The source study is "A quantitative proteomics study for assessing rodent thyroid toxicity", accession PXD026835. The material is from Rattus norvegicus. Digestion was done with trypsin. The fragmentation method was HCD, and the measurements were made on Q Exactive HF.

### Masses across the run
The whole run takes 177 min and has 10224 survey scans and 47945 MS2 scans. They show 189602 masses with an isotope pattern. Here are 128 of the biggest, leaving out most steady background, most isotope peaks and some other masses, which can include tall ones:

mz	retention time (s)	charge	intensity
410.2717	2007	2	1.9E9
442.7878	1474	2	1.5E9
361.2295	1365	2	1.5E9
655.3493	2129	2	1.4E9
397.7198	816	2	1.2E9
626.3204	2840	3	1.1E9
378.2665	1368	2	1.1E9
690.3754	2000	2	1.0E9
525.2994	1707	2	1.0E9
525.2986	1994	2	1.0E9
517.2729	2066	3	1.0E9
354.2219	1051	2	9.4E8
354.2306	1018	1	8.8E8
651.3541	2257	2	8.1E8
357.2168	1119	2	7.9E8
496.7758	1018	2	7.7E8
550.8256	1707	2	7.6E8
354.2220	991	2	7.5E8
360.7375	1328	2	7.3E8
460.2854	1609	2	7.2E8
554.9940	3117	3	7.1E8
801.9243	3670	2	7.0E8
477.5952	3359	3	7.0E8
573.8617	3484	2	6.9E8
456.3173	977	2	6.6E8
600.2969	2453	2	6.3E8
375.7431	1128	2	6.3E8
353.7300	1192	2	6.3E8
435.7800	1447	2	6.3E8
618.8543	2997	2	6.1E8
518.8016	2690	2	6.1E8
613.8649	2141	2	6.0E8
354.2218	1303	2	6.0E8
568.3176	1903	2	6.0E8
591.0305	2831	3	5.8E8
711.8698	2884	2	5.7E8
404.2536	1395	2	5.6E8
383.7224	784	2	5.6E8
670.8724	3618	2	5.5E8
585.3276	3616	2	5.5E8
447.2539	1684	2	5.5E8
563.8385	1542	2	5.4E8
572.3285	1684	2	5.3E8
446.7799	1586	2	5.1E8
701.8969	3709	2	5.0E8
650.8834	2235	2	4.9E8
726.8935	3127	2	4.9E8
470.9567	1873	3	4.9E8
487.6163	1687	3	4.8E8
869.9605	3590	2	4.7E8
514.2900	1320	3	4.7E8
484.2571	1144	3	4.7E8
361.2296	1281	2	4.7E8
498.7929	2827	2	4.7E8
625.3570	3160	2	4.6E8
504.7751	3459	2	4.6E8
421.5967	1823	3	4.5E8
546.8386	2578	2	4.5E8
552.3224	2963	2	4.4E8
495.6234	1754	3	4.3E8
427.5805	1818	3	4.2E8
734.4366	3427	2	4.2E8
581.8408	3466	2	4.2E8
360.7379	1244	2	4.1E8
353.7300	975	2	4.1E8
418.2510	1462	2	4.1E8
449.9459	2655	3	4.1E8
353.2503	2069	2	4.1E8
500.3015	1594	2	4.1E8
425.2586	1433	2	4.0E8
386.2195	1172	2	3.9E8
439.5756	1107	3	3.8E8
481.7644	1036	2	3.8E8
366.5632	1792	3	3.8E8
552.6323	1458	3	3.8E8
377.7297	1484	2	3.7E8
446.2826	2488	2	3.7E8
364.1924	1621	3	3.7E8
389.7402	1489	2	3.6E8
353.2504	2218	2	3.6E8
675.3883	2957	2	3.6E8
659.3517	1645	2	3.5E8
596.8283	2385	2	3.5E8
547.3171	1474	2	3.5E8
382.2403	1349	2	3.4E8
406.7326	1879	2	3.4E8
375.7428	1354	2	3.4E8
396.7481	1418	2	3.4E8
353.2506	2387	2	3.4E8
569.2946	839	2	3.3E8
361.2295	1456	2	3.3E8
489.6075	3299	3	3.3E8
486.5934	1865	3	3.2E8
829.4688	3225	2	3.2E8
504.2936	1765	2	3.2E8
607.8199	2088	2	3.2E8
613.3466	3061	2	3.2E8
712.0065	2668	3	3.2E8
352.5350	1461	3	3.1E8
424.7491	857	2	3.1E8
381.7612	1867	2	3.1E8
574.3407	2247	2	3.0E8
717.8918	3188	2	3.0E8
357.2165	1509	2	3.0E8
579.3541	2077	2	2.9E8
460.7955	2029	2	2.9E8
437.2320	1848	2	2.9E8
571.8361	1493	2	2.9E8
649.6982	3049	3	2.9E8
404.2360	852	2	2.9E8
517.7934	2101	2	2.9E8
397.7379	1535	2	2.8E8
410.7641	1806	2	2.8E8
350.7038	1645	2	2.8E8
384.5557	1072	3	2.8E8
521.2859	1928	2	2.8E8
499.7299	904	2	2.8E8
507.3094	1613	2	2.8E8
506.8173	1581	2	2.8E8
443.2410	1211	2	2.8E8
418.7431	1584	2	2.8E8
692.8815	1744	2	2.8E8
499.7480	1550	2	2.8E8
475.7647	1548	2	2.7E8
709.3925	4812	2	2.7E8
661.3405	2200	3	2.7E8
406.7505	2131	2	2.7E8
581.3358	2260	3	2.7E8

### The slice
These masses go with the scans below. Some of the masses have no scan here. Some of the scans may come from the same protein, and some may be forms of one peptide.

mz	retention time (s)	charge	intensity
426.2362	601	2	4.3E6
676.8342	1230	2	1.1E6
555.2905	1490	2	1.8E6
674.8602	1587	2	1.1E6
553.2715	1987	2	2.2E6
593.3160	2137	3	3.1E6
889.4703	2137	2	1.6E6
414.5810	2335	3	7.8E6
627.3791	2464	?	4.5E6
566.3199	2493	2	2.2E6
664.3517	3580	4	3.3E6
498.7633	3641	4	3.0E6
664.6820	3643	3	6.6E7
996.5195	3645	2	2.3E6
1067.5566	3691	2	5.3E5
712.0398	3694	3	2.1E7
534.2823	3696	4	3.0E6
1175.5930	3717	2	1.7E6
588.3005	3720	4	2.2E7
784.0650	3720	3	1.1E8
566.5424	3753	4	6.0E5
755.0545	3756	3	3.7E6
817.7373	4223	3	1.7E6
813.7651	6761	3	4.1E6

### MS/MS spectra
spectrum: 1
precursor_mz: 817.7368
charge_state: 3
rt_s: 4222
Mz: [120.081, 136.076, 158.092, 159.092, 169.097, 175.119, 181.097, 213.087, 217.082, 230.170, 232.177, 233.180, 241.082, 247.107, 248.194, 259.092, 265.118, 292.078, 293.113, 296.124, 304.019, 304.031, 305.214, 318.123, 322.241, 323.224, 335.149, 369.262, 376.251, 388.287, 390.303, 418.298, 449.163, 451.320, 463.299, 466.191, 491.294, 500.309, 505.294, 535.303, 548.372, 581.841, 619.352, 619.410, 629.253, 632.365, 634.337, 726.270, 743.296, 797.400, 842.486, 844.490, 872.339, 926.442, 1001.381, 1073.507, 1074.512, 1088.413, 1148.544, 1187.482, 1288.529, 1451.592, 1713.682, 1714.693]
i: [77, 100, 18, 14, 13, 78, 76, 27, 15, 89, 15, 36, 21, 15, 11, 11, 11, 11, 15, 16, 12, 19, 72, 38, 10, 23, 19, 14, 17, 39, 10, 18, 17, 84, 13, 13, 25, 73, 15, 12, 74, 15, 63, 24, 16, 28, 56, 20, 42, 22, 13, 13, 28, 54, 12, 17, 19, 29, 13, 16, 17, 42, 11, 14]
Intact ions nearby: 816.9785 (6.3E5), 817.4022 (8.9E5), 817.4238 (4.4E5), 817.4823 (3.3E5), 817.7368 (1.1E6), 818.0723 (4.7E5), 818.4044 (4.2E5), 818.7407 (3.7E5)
Fragment annotation: 175.119 y1; 335.149 y2; 466.191 y3; 629.253 y4; 743.296 y5; 872.339 y6; 1001.381 y7; 1088.413 y8; 1187.482 y9; 1288.529 y10; 1451.592 y11; 1713.682 y13; 369.262 b1++; 500.309 b3++; 581.841 b4++; 632.365 b5++; 158.092 y1-NH3; 318.123 y2-NH3; 449.163 y3-NH3; 726.270 y5-NH3; 120.081 imm F; 136.076 imm Y; 305.214 tag ion; 1714.693 y13 isotope
Interpretation: (tmtpro)-K(tmtpro)FDYTVSEENYMC(cam)R isolated at M+1
Probability correct: 99%

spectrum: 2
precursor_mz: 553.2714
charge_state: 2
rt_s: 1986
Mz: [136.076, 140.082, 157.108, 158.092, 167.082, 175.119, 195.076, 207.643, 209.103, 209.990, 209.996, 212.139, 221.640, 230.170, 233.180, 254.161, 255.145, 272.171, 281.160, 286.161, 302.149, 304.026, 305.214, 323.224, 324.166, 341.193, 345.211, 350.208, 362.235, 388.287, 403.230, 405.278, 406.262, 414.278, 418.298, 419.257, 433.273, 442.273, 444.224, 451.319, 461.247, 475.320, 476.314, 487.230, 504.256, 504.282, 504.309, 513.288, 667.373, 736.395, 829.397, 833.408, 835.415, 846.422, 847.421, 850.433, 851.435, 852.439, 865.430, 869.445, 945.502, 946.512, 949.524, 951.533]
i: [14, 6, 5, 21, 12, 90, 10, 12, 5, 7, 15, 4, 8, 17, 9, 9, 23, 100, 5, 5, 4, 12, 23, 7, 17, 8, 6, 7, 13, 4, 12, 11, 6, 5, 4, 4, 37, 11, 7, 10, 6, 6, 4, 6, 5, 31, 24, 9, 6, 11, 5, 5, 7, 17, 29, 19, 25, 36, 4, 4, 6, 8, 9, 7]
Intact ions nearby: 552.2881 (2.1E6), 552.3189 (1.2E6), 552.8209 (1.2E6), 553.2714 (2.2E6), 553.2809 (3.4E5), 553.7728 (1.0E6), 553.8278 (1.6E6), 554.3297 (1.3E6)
Fragment annotation: no ion series assigned
Interpretation: no reliable match

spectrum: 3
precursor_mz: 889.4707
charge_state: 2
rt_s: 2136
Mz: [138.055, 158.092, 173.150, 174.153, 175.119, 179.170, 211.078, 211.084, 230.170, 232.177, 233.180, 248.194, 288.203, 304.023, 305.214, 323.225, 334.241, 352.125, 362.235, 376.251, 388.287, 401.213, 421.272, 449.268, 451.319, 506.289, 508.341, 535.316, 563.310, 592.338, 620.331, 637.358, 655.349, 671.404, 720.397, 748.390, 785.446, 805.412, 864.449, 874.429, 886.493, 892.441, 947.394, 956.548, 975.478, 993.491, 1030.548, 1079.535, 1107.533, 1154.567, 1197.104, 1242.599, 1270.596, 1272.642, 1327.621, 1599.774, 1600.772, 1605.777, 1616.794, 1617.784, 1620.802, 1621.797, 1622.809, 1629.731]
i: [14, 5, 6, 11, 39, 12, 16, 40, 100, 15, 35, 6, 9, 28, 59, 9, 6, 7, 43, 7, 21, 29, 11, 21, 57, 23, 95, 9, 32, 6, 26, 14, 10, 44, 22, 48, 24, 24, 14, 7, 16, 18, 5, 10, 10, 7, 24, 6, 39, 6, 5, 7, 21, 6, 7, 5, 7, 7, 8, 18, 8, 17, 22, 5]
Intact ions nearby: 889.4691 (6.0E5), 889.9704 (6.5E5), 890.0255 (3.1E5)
Fragment annotation: 451.319 y1; 508.341 y2; 671.404 y3; 785.446 y4; 886.493 y5; 1030.548 y7; 1272.642 y10; 362.235 b1; 449.268 b2; 506.289 b3; 563.310 b4; 620.331 b5; 748.390 b6; 805.412 b7; 892.441 b8; 993.491 b9; 1107.533 b10; 1270.596 b11; 1327.621 b12; 874.429 b8-H2O; 975.478 b9-H2O; 334.241 a1; 421.272 a2; 535.316 a4; 592.338 a5; 720.397 a6; 864.449 a8; 1079.535 a10; 1242.599 a11; 305.214 tag ion
Interpretation: (tmtpro)-GSGGGQGSTNYGK(tmtpro)
Probability correct: 99%

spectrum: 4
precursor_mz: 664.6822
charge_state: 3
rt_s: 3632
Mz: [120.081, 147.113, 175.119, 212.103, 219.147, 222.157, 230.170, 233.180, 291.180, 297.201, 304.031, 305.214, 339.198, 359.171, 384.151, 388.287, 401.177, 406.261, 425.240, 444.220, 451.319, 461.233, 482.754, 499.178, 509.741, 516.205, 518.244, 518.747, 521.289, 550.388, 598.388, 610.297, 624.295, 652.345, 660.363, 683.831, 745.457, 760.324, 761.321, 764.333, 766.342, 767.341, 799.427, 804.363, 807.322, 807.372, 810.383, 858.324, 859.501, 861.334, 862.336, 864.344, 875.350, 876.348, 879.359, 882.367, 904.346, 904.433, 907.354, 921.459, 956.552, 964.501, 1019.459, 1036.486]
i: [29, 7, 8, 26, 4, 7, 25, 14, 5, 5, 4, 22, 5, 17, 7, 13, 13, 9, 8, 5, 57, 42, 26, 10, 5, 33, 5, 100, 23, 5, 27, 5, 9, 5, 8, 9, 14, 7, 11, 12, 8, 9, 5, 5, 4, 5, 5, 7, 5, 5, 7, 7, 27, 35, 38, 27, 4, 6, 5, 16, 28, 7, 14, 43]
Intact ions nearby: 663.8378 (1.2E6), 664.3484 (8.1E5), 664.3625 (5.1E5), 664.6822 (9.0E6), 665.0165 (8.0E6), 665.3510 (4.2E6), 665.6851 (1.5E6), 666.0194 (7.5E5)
Fragment annotation: 451.319 y1; 598.388 y2; 745.457 y3; 859.501 y4; 956.552 y5; 406.261 b1; 521.289 b2; 339.198 b3++; 921.459 b5; 461.233 b5++; 1036.486 b6; 518.747 b6++; 624.295 b8++; 660.363 b3-NH3; 904.433 b5-NH3; 1019.459 b6-NH3; 509.741 b6-H2O++; 212.103 int(PN); 359.171 int(PNF); 401.177 int(DRE); 516.205 int(DRED); 120.081 imm F; 305.214 tag ion
Interpretation: (tmtpro)-TDREDDPNFFK(tmtpro)
Probability correct: 99%

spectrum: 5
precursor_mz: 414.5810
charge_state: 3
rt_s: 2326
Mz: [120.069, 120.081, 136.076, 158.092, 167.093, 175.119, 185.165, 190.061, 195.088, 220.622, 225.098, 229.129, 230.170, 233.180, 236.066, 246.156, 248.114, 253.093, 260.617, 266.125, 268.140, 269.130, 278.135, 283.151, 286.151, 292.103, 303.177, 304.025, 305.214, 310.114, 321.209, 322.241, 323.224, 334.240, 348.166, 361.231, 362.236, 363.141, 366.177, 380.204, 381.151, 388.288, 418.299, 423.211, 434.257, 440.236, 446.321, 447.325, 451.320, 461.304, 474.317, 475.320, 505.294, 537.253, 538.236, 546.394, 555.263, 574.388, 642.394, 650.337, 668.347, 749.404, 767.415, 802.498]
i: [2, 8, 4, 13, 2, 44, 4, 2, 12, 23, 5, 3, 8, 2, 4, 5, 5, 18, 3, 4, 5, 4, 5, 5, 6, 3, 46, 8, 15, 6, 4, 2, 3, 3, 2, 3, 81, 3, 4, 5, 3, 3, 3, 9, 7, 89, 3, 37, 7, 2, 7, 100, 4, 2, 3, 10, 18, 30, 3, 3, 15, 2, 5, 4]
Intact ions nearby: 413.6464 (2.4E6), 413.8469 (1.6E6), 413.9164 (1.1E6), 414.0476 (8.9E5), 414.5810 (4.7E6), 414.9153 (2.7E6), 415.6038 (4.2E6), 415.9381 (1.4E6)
Fragment annotation: 175.119 y1; 246.156 y2; 303.177 y3; 440.236 y4; 220.622 y4++; 555.263 y5; 278.135 y5++; 668.347 y6; 767.415 y7; 362.236 b1; 475.320 b2; 574.388 b3; 802.498 b5; 158.092 y1-NH3; 229.129 y2-NH3; 286.151 y3-NH3; 423.211 y4-NH3; 537.253 y5-H2O; 538.236 y5-NH3; 269.130 y5-H2O++; 650.337 y6-H2O; 749.404 y7-H2O; 334.240 a1; 447.325 a2; 546.394 a3; 167.093 int(HG-CO); 195.088 int(HG); 225.098 int(DH-CO); 253.093 int(DH); 266.125 int(HGA); 310.114 int(DHG); 366.177 int(LDH); 381.151 int(DHGA); 305.214 tag ion
Interpretation: (tmtpro)-GLVLDHGAR
Probability correct: 99%

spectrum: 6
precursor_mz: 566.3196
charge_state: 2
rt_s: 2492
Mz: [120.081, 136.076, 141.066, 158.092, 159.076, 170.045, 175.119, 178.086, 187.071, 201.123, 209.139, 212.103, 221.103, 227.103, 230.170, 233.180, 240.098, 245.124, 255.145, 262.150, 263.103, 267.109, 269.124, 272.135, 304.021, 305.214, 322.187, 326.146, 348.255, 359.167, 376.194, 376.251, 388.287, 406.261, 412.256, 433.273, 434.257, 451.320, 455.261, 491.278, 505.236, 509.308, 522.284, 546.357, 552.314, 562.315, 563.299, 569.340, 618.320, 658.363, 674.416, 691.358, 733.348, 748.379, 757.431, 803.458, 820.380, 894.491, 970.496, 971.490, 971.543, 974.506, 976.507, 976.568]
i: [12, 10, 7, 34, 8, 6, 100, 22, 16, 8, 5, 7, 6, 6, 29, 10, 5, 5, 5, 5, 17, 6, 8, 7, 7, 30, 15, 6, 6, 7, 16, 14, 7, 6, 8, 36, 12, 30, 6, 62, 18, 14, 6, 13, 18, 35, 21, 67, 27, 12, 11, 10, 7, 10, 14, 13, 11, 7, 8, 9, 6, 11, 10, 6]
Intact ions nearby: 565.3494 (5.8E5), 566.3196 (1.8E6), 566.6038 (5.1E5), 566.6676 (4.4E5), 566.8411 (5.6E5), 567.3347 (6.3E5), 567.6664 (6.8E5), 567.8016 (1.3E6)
Fragment annotation: 175.119 y1; 569.340 y5; 434.257 b1; 563.299 b2; 158.092 y1-NH3; 455.261 y4-NH3; 552.314 y5-NH3; 406.261 a1; 305.214 tag ion
Interpretation: (tmtpro)-EEPPSLR
Probability correct: 40%
Competing matches: (tmtpro)-EEPLPSR, 20%

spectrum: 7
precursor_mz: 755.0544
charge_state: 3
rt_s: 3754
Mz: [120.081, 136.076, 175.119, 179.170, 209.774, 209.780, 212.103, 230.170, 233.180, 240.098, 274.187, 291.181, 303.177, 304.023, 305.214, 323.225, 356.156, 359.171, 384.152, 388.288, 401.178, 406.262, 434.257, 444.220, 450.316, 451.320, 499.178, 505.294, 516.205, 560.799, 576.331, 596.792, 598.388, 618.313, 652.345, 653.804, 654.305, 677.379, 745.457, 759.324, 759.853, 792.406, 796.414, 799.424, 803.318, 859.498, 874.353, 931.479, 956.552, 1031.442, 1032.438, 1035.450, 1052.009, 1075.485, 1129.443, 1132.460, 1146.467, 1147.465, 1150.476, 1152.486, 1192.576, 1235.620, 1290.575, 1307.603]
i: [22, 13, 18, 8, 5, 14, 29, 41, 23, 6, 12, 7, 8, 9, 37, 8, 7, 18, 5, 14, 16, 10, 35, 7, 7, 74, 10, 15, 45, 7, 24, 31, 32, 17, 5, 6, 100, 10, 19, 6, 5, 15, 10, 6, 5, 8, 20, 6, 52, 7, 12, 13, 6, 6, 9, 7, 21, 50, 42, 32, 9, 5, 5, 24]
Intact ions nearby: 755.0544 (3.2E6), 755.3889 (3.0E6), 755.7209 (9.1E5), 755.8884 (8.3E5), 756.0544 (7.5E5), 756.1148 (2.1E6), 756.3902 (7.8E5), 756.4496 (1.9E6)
Against scan 4, the neutral mass is about 271.12 Da heavier. Shared peaks include scan 4's y1, y2, y3, y4 and y5. Shifted by that mass, divided by the ion's charge: scan 4's b1 to 677.379 (b4 here), b2 to 792.406 (b5 here), b5 to 1192.576 (b8 here), b5++ to 596.792 (b8++ here), b6 to 1307.603 (b9 here).
Fragment annotation: 451.320 y1; 598.388 y2; 745.457 y3; 859.498 y4; 956.552 y5; 434.257 b1; 505.294 b2; 576.331 b3; 677.379 b4; 792.406 b5; 1192.576 b8; 596.792 b8++; 1307.603 b9; 654.305 b9++; 759.853 b11++; 291.181 y2-NH3++; 931.479 b6-NH3; 1290.575 b9-NH3; 406.262 a1; 212.103 int(PN); 359.171 int(PNF); 401.178 int(DRE); 444.220 int(ATDR); 516.205 int(DRED); 120.081 imm F; 305.214 tag ion
Interpretation: (tmtpro)-EAATDREDDPNFFK(tmtpro)
Probability correct: 99%

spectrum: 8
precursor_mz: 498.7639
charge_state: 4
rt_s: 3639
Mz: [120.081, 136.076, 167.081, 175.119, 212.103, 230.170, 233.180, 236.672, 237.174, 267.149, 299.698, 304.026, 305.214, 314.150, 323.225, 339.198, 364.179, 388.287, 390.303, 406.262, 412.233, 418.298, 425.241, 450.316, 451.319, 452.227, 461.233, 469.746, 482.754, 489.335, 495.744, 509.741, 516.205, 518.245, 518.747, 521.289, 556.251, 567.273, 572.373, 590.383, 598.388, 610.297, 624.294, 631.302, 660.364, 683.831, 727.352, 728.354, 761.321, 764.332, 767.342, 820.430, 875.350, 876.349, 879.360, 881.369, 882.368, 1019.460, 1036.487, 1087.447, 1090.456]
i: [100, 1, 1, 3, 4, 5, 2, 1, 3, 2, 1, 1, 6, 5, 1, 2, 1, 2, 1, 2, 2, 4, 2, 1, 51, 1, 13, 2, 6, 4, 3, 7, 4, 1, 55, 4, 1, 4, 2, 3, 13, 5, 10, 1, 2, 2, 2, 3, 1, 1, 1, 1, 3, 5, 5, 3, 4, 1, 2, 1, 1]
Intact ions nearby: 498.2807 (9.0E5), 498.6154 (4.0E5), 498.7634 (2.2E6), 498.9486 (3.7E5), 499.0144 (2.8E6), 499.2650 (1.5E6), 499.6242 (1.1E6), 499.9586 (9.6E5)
The same neutral mass as scan 4, at another charge and at about the same time. The peaks in common include scan 4's b2, b3++, b5++, b6, b6++, b8++, y1 and y2.
Fragment annotation: 451.319 y1; 598.388 y2; 299.698 y2++; 406.262 b1; 521.289 b2; 339.198 b3++; 461.233 b5++; 1036.487 b6; 518.747 b6++; 567.273 b7++; 624.294 b8++; 660.364 b3-NH3; 452.227 b5-H2O++; 1019.460 b6-NH3; 509.741 b6-H2O++; 212.103 int(PN); 516.205 int(DRED); 120.081 imm F; 305.214 tag ion
Interpretation: (tmtpro)-TDREDDPNFFK(tmtpro)
Probability correct: 99%

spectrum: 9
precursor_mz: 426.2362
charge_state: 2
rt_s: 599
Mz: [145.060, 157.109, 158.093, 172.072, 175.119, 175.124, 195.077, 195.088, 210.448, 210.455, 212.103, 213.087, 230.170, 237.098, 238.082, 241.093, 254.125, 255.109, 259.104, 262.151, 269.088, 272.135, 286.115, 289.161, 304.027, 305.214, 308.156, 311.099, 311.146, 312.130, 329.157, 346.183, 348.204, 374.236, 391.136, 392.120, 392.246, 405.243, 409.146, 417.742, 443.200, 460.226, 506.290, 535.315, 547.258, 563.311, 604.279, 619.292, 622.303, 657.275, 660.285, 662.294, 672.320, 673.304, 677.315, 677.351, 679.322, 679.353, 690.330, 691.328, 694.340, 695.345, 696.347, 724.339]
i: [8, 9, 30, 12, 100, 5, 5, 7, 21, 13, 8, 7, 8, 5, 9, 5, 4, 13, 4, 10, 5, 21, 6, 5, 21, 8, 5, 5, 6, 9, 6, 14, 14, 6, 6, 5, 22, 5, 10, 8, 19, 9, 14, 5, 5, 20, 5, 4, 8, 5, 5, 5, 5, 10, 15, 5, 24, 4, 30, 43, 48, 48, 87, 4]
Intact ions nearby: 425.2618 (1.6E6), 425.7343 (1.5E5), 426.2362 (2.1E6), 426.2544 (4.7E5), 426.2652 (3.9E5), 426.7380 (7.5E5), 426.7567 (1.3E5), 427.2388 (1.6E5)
Fragment annotation: 175.119 y1; 289.161 y3; 346.183 y4; 460.226 y6; 392.246 b1; 506.290 b3; 563.311 b4; 677.351 b6; 157.109 y1-H2O; 158.093 y1-NH3; 272.135 y3-NH3; 329.157 y4-NH3; 443.200 y6-NH3; 535.315 a4; 172.072 int(GGG); 305.214 tag ion
Interpretation: (tmtpro)-SGGGGGR
Probability correct: 80%

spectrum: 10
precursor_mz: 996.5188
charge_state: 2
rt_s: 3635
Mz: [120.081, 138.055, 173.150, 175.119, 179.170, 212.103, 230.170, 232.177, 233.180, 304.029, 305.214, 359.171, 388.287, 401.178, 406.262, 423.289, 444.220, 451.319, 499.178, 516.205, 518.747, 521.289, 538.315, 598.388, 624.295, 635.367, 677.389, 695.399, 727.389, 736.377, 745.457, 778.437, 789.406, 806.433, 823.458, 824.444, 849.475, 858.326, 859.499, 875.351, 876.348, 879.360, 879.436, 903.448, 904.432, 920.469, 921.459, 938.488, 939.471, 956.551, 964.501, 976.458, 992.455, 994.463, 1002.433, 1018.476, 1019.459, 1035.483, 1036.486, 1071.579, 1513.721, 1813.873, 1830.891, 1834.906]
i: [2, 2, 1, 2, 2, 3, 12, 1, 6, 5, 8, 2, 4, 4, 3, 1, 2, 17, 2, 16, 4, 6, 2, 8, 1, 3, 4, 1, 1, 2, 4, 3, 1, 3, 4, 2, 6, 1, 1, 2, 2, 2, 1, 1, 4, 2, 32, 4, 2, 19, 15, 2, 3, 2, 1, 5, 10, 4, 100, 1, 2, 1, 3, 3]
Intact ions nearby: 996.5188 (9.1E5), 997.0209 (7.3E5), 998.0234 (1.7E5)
The same neutral mass as scan 4, at another charge and at about the same time. Recurring here: that scan's b6, b6++, b8++, y1, y2, y3, y4 and y5.
Fragment annotation: 451.319 y1; 598.388 y2; 745.457 y3; 859.499 y4; 956.551 y5; 1071.579 y6; 736.377 y9++; 406.262 b1; 521.289 b2; 677.389 b3; 806.433 b4; 921.459 b5; 1036.486 b6; 518.747 b6++; 624.295 b8++; 789.406 b4-NH3; 903.448 b5-H2O; 904.432 b5-NH3; 1018.476 b6-H2O; 1019.459 b6-NH3; 778.437 a4; 212.103 int(PN); 359.171 int(PNF); 401.178 int(DRE); 516.205 int(DRED); 120.081 imm F; 305.214 tag ion
Interpretation: (tmtpro)-TDREDDPNFFK(tmtpro)
Probability correct: 99%

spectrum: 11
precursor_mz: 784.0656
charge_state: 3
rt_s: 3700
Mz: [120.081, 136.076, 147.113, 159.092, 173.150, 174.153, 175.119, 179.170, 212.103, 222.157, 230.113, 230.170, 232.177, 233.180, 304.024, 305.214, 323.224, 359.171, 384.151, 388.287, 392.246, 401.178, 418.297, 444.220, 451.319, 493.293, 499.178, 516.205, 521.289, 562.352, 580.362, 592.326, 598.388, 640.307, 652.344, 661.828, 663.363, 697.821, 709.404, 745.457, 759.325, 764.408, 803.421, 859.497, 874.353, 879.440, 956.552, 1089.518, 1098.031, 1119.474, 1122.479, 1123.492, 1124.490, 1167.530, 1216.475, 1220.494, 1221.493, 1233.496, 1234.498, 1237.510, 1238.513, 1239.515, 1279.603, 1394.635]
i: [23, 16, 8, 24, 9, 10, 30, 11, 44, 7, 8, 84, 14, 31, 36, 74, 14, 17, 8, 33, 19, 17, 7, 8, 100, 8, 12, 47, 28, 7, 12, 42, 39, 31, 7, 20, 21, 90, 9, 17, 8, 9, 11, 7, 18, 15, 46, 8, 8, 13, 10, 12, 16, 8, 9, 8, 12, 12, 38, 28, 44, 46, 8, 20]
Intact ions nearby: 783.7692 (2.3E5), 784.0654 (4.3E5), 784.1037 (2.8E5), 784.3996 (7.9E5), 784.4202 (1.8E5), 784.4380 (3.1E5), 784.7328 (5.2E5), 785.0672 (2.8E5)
Against scan 7, the neutral mass is about 87.03 Da heavier. Recurring here: that scan's y1, y2, y3, y4 and y5. Shifted by that mass: that scan's b1 to 521.289 (b2 here), b2 to 592.326 (b3 here), b3 to 663.363 (b4 here), b4 to 764.408 (b5 here), b5 to 879.440 (b6 here).
Fragment annotation: 451.319 y1; 598.388 y2; 745.457 y3; 859.497 y4; 956.552 y5; 392.246 b1; 521.289 b2; 592.326 b3; 663.363 b4; 764.408 b5; 879.440 b6; 1279.603 b9; 640.307 b9++; 1394.635 b10; 697.821 b10++; 493.293 a2; 359.171 int(PNF); 401.178 int(DRE); 444.220 int(ATDR); 516.205 int(DRED); 120.081 imm F; 305.214 tag ion
Interpretation: (tmtpro)-SEAATDREDDPNFFK(tmtpro)
Probability correct: 99%

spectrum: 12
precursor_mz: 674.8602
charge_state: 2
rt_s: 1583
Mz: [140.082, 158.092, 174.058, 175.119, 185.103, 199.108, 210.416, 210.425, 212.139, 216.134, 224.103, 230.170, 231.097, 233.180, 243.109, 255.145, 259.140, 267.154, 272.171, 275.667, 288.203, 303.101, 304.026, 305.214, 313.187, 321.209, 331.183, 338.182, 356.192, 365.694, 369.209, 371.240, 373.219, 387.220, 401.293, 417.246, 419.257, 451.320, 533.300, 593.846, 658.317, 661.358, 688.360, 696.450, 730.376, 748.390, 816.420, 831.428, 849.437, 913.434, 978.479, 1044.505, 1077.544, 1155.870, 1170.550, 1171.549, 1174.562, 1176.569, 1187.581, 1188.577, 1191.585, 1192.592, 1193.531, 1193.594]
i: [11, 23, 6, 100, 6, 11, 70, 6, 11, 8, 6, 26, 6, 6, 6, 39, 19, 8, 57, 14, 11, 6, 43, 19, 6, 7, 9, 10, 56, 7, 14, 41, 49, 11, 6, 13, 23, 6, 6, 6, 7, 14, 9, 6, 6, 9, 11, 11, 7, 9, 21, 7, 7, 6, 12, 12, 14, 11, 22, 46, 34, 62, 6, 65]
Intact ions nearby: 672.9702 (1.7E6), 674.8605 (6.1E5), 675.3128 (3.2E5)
Fragment annotation: 175.119 y1; 272.171 y2; 371.240 y3; 688.360 y6; 816.420 y7; 419.257 b1; 533.300 b2; 661.358 b3; 748.390 b4; 849.437 b5; 978.479 b6; 1077.544 b7; 158.092 y1-NH3; 255.145 y2-NH3; 913.434 y8-NH3; 730.376 b4-H2O; 831.428 b5-H2O; 305.214 tag ion
Interpretation: (tmtpro)-NNQSTEVPR
Probability correct: 99%

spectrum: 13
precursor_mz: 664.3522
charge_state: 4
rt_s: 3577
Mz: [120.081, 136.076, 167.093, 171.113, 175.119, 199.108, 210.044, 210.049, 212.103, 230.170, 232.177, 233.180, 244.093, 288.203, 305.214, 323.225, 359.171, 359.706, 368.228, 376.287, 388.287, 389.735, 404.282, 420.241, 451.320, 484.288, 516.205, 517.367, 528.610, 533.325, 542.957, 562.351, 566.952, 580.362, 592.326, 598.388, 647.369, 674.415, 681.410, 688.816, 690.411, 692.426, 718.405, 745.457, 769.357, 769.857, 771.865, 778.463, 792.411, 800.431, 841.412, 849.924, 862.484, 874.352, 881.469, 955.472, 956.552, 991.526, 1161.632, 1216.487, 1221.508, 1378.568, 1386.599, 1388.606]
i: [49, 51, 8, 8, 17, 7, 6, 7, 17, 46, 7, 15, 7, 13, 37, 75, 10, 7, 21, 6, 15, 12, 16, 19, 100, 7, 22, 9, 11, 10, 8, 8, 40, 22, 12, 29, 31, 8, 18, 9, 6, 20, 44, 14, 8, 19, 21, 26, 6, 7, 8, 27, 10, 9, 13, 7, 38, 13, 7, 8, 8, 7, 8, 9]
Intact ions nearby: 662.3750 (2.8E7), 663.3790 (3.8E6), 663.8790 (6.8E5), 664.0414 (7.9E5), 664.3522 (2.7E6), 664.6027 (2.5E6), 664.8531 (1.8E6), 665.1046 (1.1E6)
Fragment annotation: 451.320 y1; 580.362 y2; 404.282 b1; 533.325 b2; 647.369 b3; 718.405 b4; 881.469 b5; 562.351 y2-H2O; 376.287 a1; 690.411 a4; 136.076 imm Y; 305.214 tag ion
Interpretation: (tmtpro)-VENAYILTC(cam)N(deam)VSLEYEK(tmtpro)
Probability correct: 80%

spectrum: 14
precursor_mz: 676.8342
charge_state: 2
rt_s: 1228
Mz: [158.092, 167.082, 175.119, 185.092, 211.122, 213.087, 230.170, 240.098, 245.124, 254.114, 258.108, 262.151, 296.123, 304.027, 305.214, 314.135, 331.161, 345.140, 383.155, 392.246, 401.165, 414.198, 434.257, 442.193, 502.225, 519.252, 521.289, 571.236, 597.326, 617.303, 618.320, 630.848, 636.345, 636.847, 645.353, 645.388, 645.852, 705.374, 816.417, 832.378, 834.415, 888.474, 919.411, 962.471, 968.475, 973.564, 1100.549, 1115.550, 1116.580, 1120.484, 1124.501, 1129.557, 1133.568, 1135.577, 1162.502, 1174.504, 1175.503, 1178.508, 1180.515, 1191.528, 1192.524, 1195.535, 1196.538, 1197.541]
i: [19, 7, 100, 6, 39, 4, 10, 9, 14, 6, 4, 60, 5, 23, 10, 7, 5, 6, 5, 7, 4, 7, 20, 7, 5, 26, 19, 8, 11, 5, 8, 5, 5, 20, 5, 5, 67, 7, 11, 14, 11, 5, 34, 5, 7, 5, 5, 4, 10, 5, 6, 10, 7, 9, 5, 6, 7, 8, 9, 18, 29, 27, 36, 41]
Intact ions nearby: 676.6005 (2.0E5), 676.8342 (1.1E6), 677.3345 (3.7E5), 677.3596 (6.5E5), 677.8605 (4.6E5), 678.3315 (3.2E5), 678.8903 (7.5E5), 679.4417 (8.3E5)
Fragment annotation: 175.119 y1; 262.151 y2; 519.252 y4; 832.378 y7; 919.411 y8; 434.257 b1; 521.289 b2; 705.374 b4; 834.415 b5; 962.471 b6; 158.092 y1-NH3; 245.124 y2-NH3; 502.225 y4-NH3; 296.123 int(PSE-H2O); 314.135 int(PSE); 345.140 int(SEQ); 401.165 int(SPSE); 442.193 int(PSEQ); 571.236 int(PSEQE); 305.214 tag ion
Interpretation: (tmtpro)-ESPSEQESR
Probability correct: 99%

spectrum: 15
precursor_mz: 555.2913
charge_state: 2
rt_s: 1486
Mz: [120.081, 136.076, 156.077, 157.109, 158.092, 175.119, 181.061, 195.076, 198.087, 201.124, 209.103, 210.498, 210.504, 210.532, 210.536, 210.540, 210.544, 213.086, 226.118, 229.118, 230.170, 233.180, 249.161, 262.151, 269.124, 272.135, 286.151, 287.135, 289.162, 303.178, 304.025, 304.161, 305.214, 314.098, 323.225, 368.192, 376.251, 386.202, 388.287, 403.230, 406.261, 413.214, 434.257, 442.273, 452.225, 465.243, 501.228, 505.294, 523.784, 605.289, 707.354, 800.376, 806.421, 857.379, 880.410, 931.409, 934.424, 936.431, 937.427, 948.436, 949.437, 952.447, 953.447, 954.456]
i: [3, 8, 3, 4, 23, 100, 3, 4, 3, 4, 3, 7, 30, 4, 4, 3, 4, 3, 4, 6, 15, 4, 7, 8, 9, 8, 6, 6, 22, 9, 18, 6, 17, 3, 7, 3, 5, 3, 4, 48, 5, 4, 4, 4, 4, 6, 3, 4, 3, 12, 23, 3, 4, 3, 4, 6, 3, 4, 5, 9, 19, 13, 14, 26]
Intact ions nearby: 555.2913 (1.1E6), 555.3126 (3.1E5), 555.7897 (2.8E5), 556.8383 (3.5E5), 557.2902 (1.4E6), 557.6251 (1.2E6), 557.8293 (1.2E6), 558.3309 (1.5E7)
Fragment annotation: 175.119 y1; 304.161 y2; 403.230 y3; 605.289 y5; 376.251 b1; 505.294 b2; 707.354 b4; 806.421 b5; 157.109 y1-H2O; 158.092 y1-NH3; 286.151 y2-H2O; 287.135 y2-NH3; 386.202 y3-NH3; 501.228 y4-NH3; 305.214 tag ion
Interpretation: (tmtpro)-AESDVER
Probability correct: 99%

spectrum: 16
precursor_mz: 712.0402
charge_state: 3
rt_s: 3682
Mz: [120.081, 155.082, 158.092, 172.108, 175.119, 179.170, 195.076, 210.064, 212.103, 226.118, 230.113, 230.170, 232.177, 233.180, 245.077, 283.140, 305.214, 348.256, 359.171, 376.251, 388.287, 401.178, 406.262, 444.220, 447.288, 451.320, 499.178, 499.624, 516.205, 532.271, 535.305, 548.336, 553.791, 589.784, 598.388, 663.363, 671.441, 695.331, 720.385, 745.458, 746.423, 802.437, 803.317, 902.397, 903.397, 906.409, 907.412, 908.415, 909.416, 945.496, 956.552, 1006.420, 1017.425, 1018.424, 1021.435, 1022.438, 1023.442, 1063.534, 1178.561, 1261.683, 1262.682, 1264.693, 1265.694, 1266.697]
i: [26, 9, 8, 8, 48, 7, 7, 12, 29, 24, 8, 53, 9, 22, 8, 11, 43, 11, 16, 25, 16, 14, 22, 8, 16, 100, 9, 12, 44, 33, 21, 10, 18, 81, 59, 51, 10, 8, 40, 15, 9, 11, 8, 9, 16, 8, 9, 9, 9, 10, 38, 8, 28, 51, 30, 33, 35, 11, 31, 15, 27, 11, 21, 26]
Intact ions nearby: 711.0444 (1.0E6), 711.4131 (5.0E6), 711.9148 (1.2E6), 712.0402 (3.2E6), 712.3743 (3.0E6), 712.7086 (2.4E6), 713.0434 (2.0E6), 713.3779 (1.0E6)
Compared with scan 7, the neutral mass is about 129.04 Da lighter. Recurring here: that scan's y1, y2, y3 and y5. Moved by the same mass: that scan's b2 to 376.251 (b1 here), b3 to 447.288 (b2 here), b4 to 548.336 (b3 here), b5 to 663.363 (b4 here), b8 to 1063.534 (b7 here).
Fragment annotation: 451.320 y1; 598.388 y2; 745.458 y3; 956.552 y5; 376.251 b1; 447.288 b2; 548.336 b3; 663.363 b4; 1063.534 b7; 532.271 b7++; 1178.561 b8; 589.784 b8++; 695.331 b10++; 802.437 b5-NH3; 348.256 a1; 359.171 int(PNF); 401.178 int(DRE); 444.220 int(ATDR); 516.205 int(DRED); 120.081 imm F; 305.214 tag ion
Interpretation: (tmtpro)-AATDREDDPNFFK(tmtpro)
Probability correct: 99%

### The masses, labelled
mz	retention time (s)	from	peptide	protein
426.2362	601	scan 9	(tmtpro)-SGGGGGR (uncertain)	KRT1 of Homo sapiens (or a close relative), a contaminant, if the peptide is right
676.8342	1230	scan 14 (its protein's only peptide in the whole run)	(tmtpro)-ESPSEQESR	Clmn (rests on one peptide)
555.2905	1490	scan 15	(tmtpro)-AESDVER	Arap1
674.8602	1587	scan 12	(tmtpro)-NNQSTEVPR	Arap1
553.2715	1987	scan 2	not assigned	-
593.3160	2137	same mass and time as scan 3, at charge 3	(tmtpro)-GSGGGQGSTNYGK(tmtpro)	pRM10
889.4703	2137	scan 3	(tmtpro)-GSGGGQGSTNYGK(tmtpro)	pRM10
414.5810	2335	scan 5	(tmtpro)-GLVLDHGAR	Cct6a
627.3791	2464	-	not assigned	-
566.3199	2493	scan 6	(tmtpro)-EEPPSLR (only a guess)	-
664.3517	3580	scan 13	(tmtpro)-VENAYILTC(cam)N(deam)VSLEYEK(tmtpro) (uncertain)	Cct6a, if the peptide is right
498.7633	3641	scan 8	(tmtpro)-TDREDDPNFFK(tmtpro)	Glud1
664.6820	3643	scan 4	(tmtpro)-TDREDDPNFFK(tmtpro)	Glud1
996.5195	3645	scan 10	(tmtpro)-TDREDDPNFFK(tmtpro)	Glud1
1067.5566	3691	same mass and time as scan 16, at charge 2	(tmtpro)-AATDREDDPNFFK(tmtpro)	Glud1
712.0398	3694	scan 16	(tmtpro)-AATDREDDPNFFK(tmtpro)	Glud1
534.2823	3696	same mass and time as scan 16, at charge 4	(tmtpro)-AATDREDDPNFFK(tmtpro)	Glud1
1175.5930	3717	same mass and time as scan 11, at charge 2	(tmtpro)-SEAATDREDDPNFFK(tmtpro)	Glud1
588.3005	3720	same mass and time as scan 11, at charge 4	(tmtpro)-SEAATDREDDPNFFK(tmtpro)	Glud1
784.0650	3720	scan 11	(tmtpro)-SEAATDREDDPNFFK(tmtpro)	Glud1
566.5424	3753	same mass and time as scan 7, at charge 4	(tmtpro)-EAATDREDDPNFFK(tmtpro)	Glud1
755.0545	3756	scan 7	(tmtpro)-EAATDREDDPNFFK(tmtpro)	Glud1
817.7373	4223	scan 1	(tmtpro)-K(tmtpro)FDYTVSEENYMC(cam)R isolated at M+1	Gnpnat1
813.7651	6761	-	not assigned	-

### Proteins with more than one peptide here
- Scans 4, 7, 8, 10, 11 and 16: 4 peptides of Glutamate dehydrogenase 1, mitochondrial (Glud1, P10860). These scans cover residues 54-68 of its 558 residues.
- Scans 12 and 15: 2 peptides of Arf-GAP with Rho-GAP domain, ANK repeat and PH domain-containing protein 1 (Arap1, A0A8I6AQA1). These scans cover residues 404-410 and 722-730 of its 1454 residues.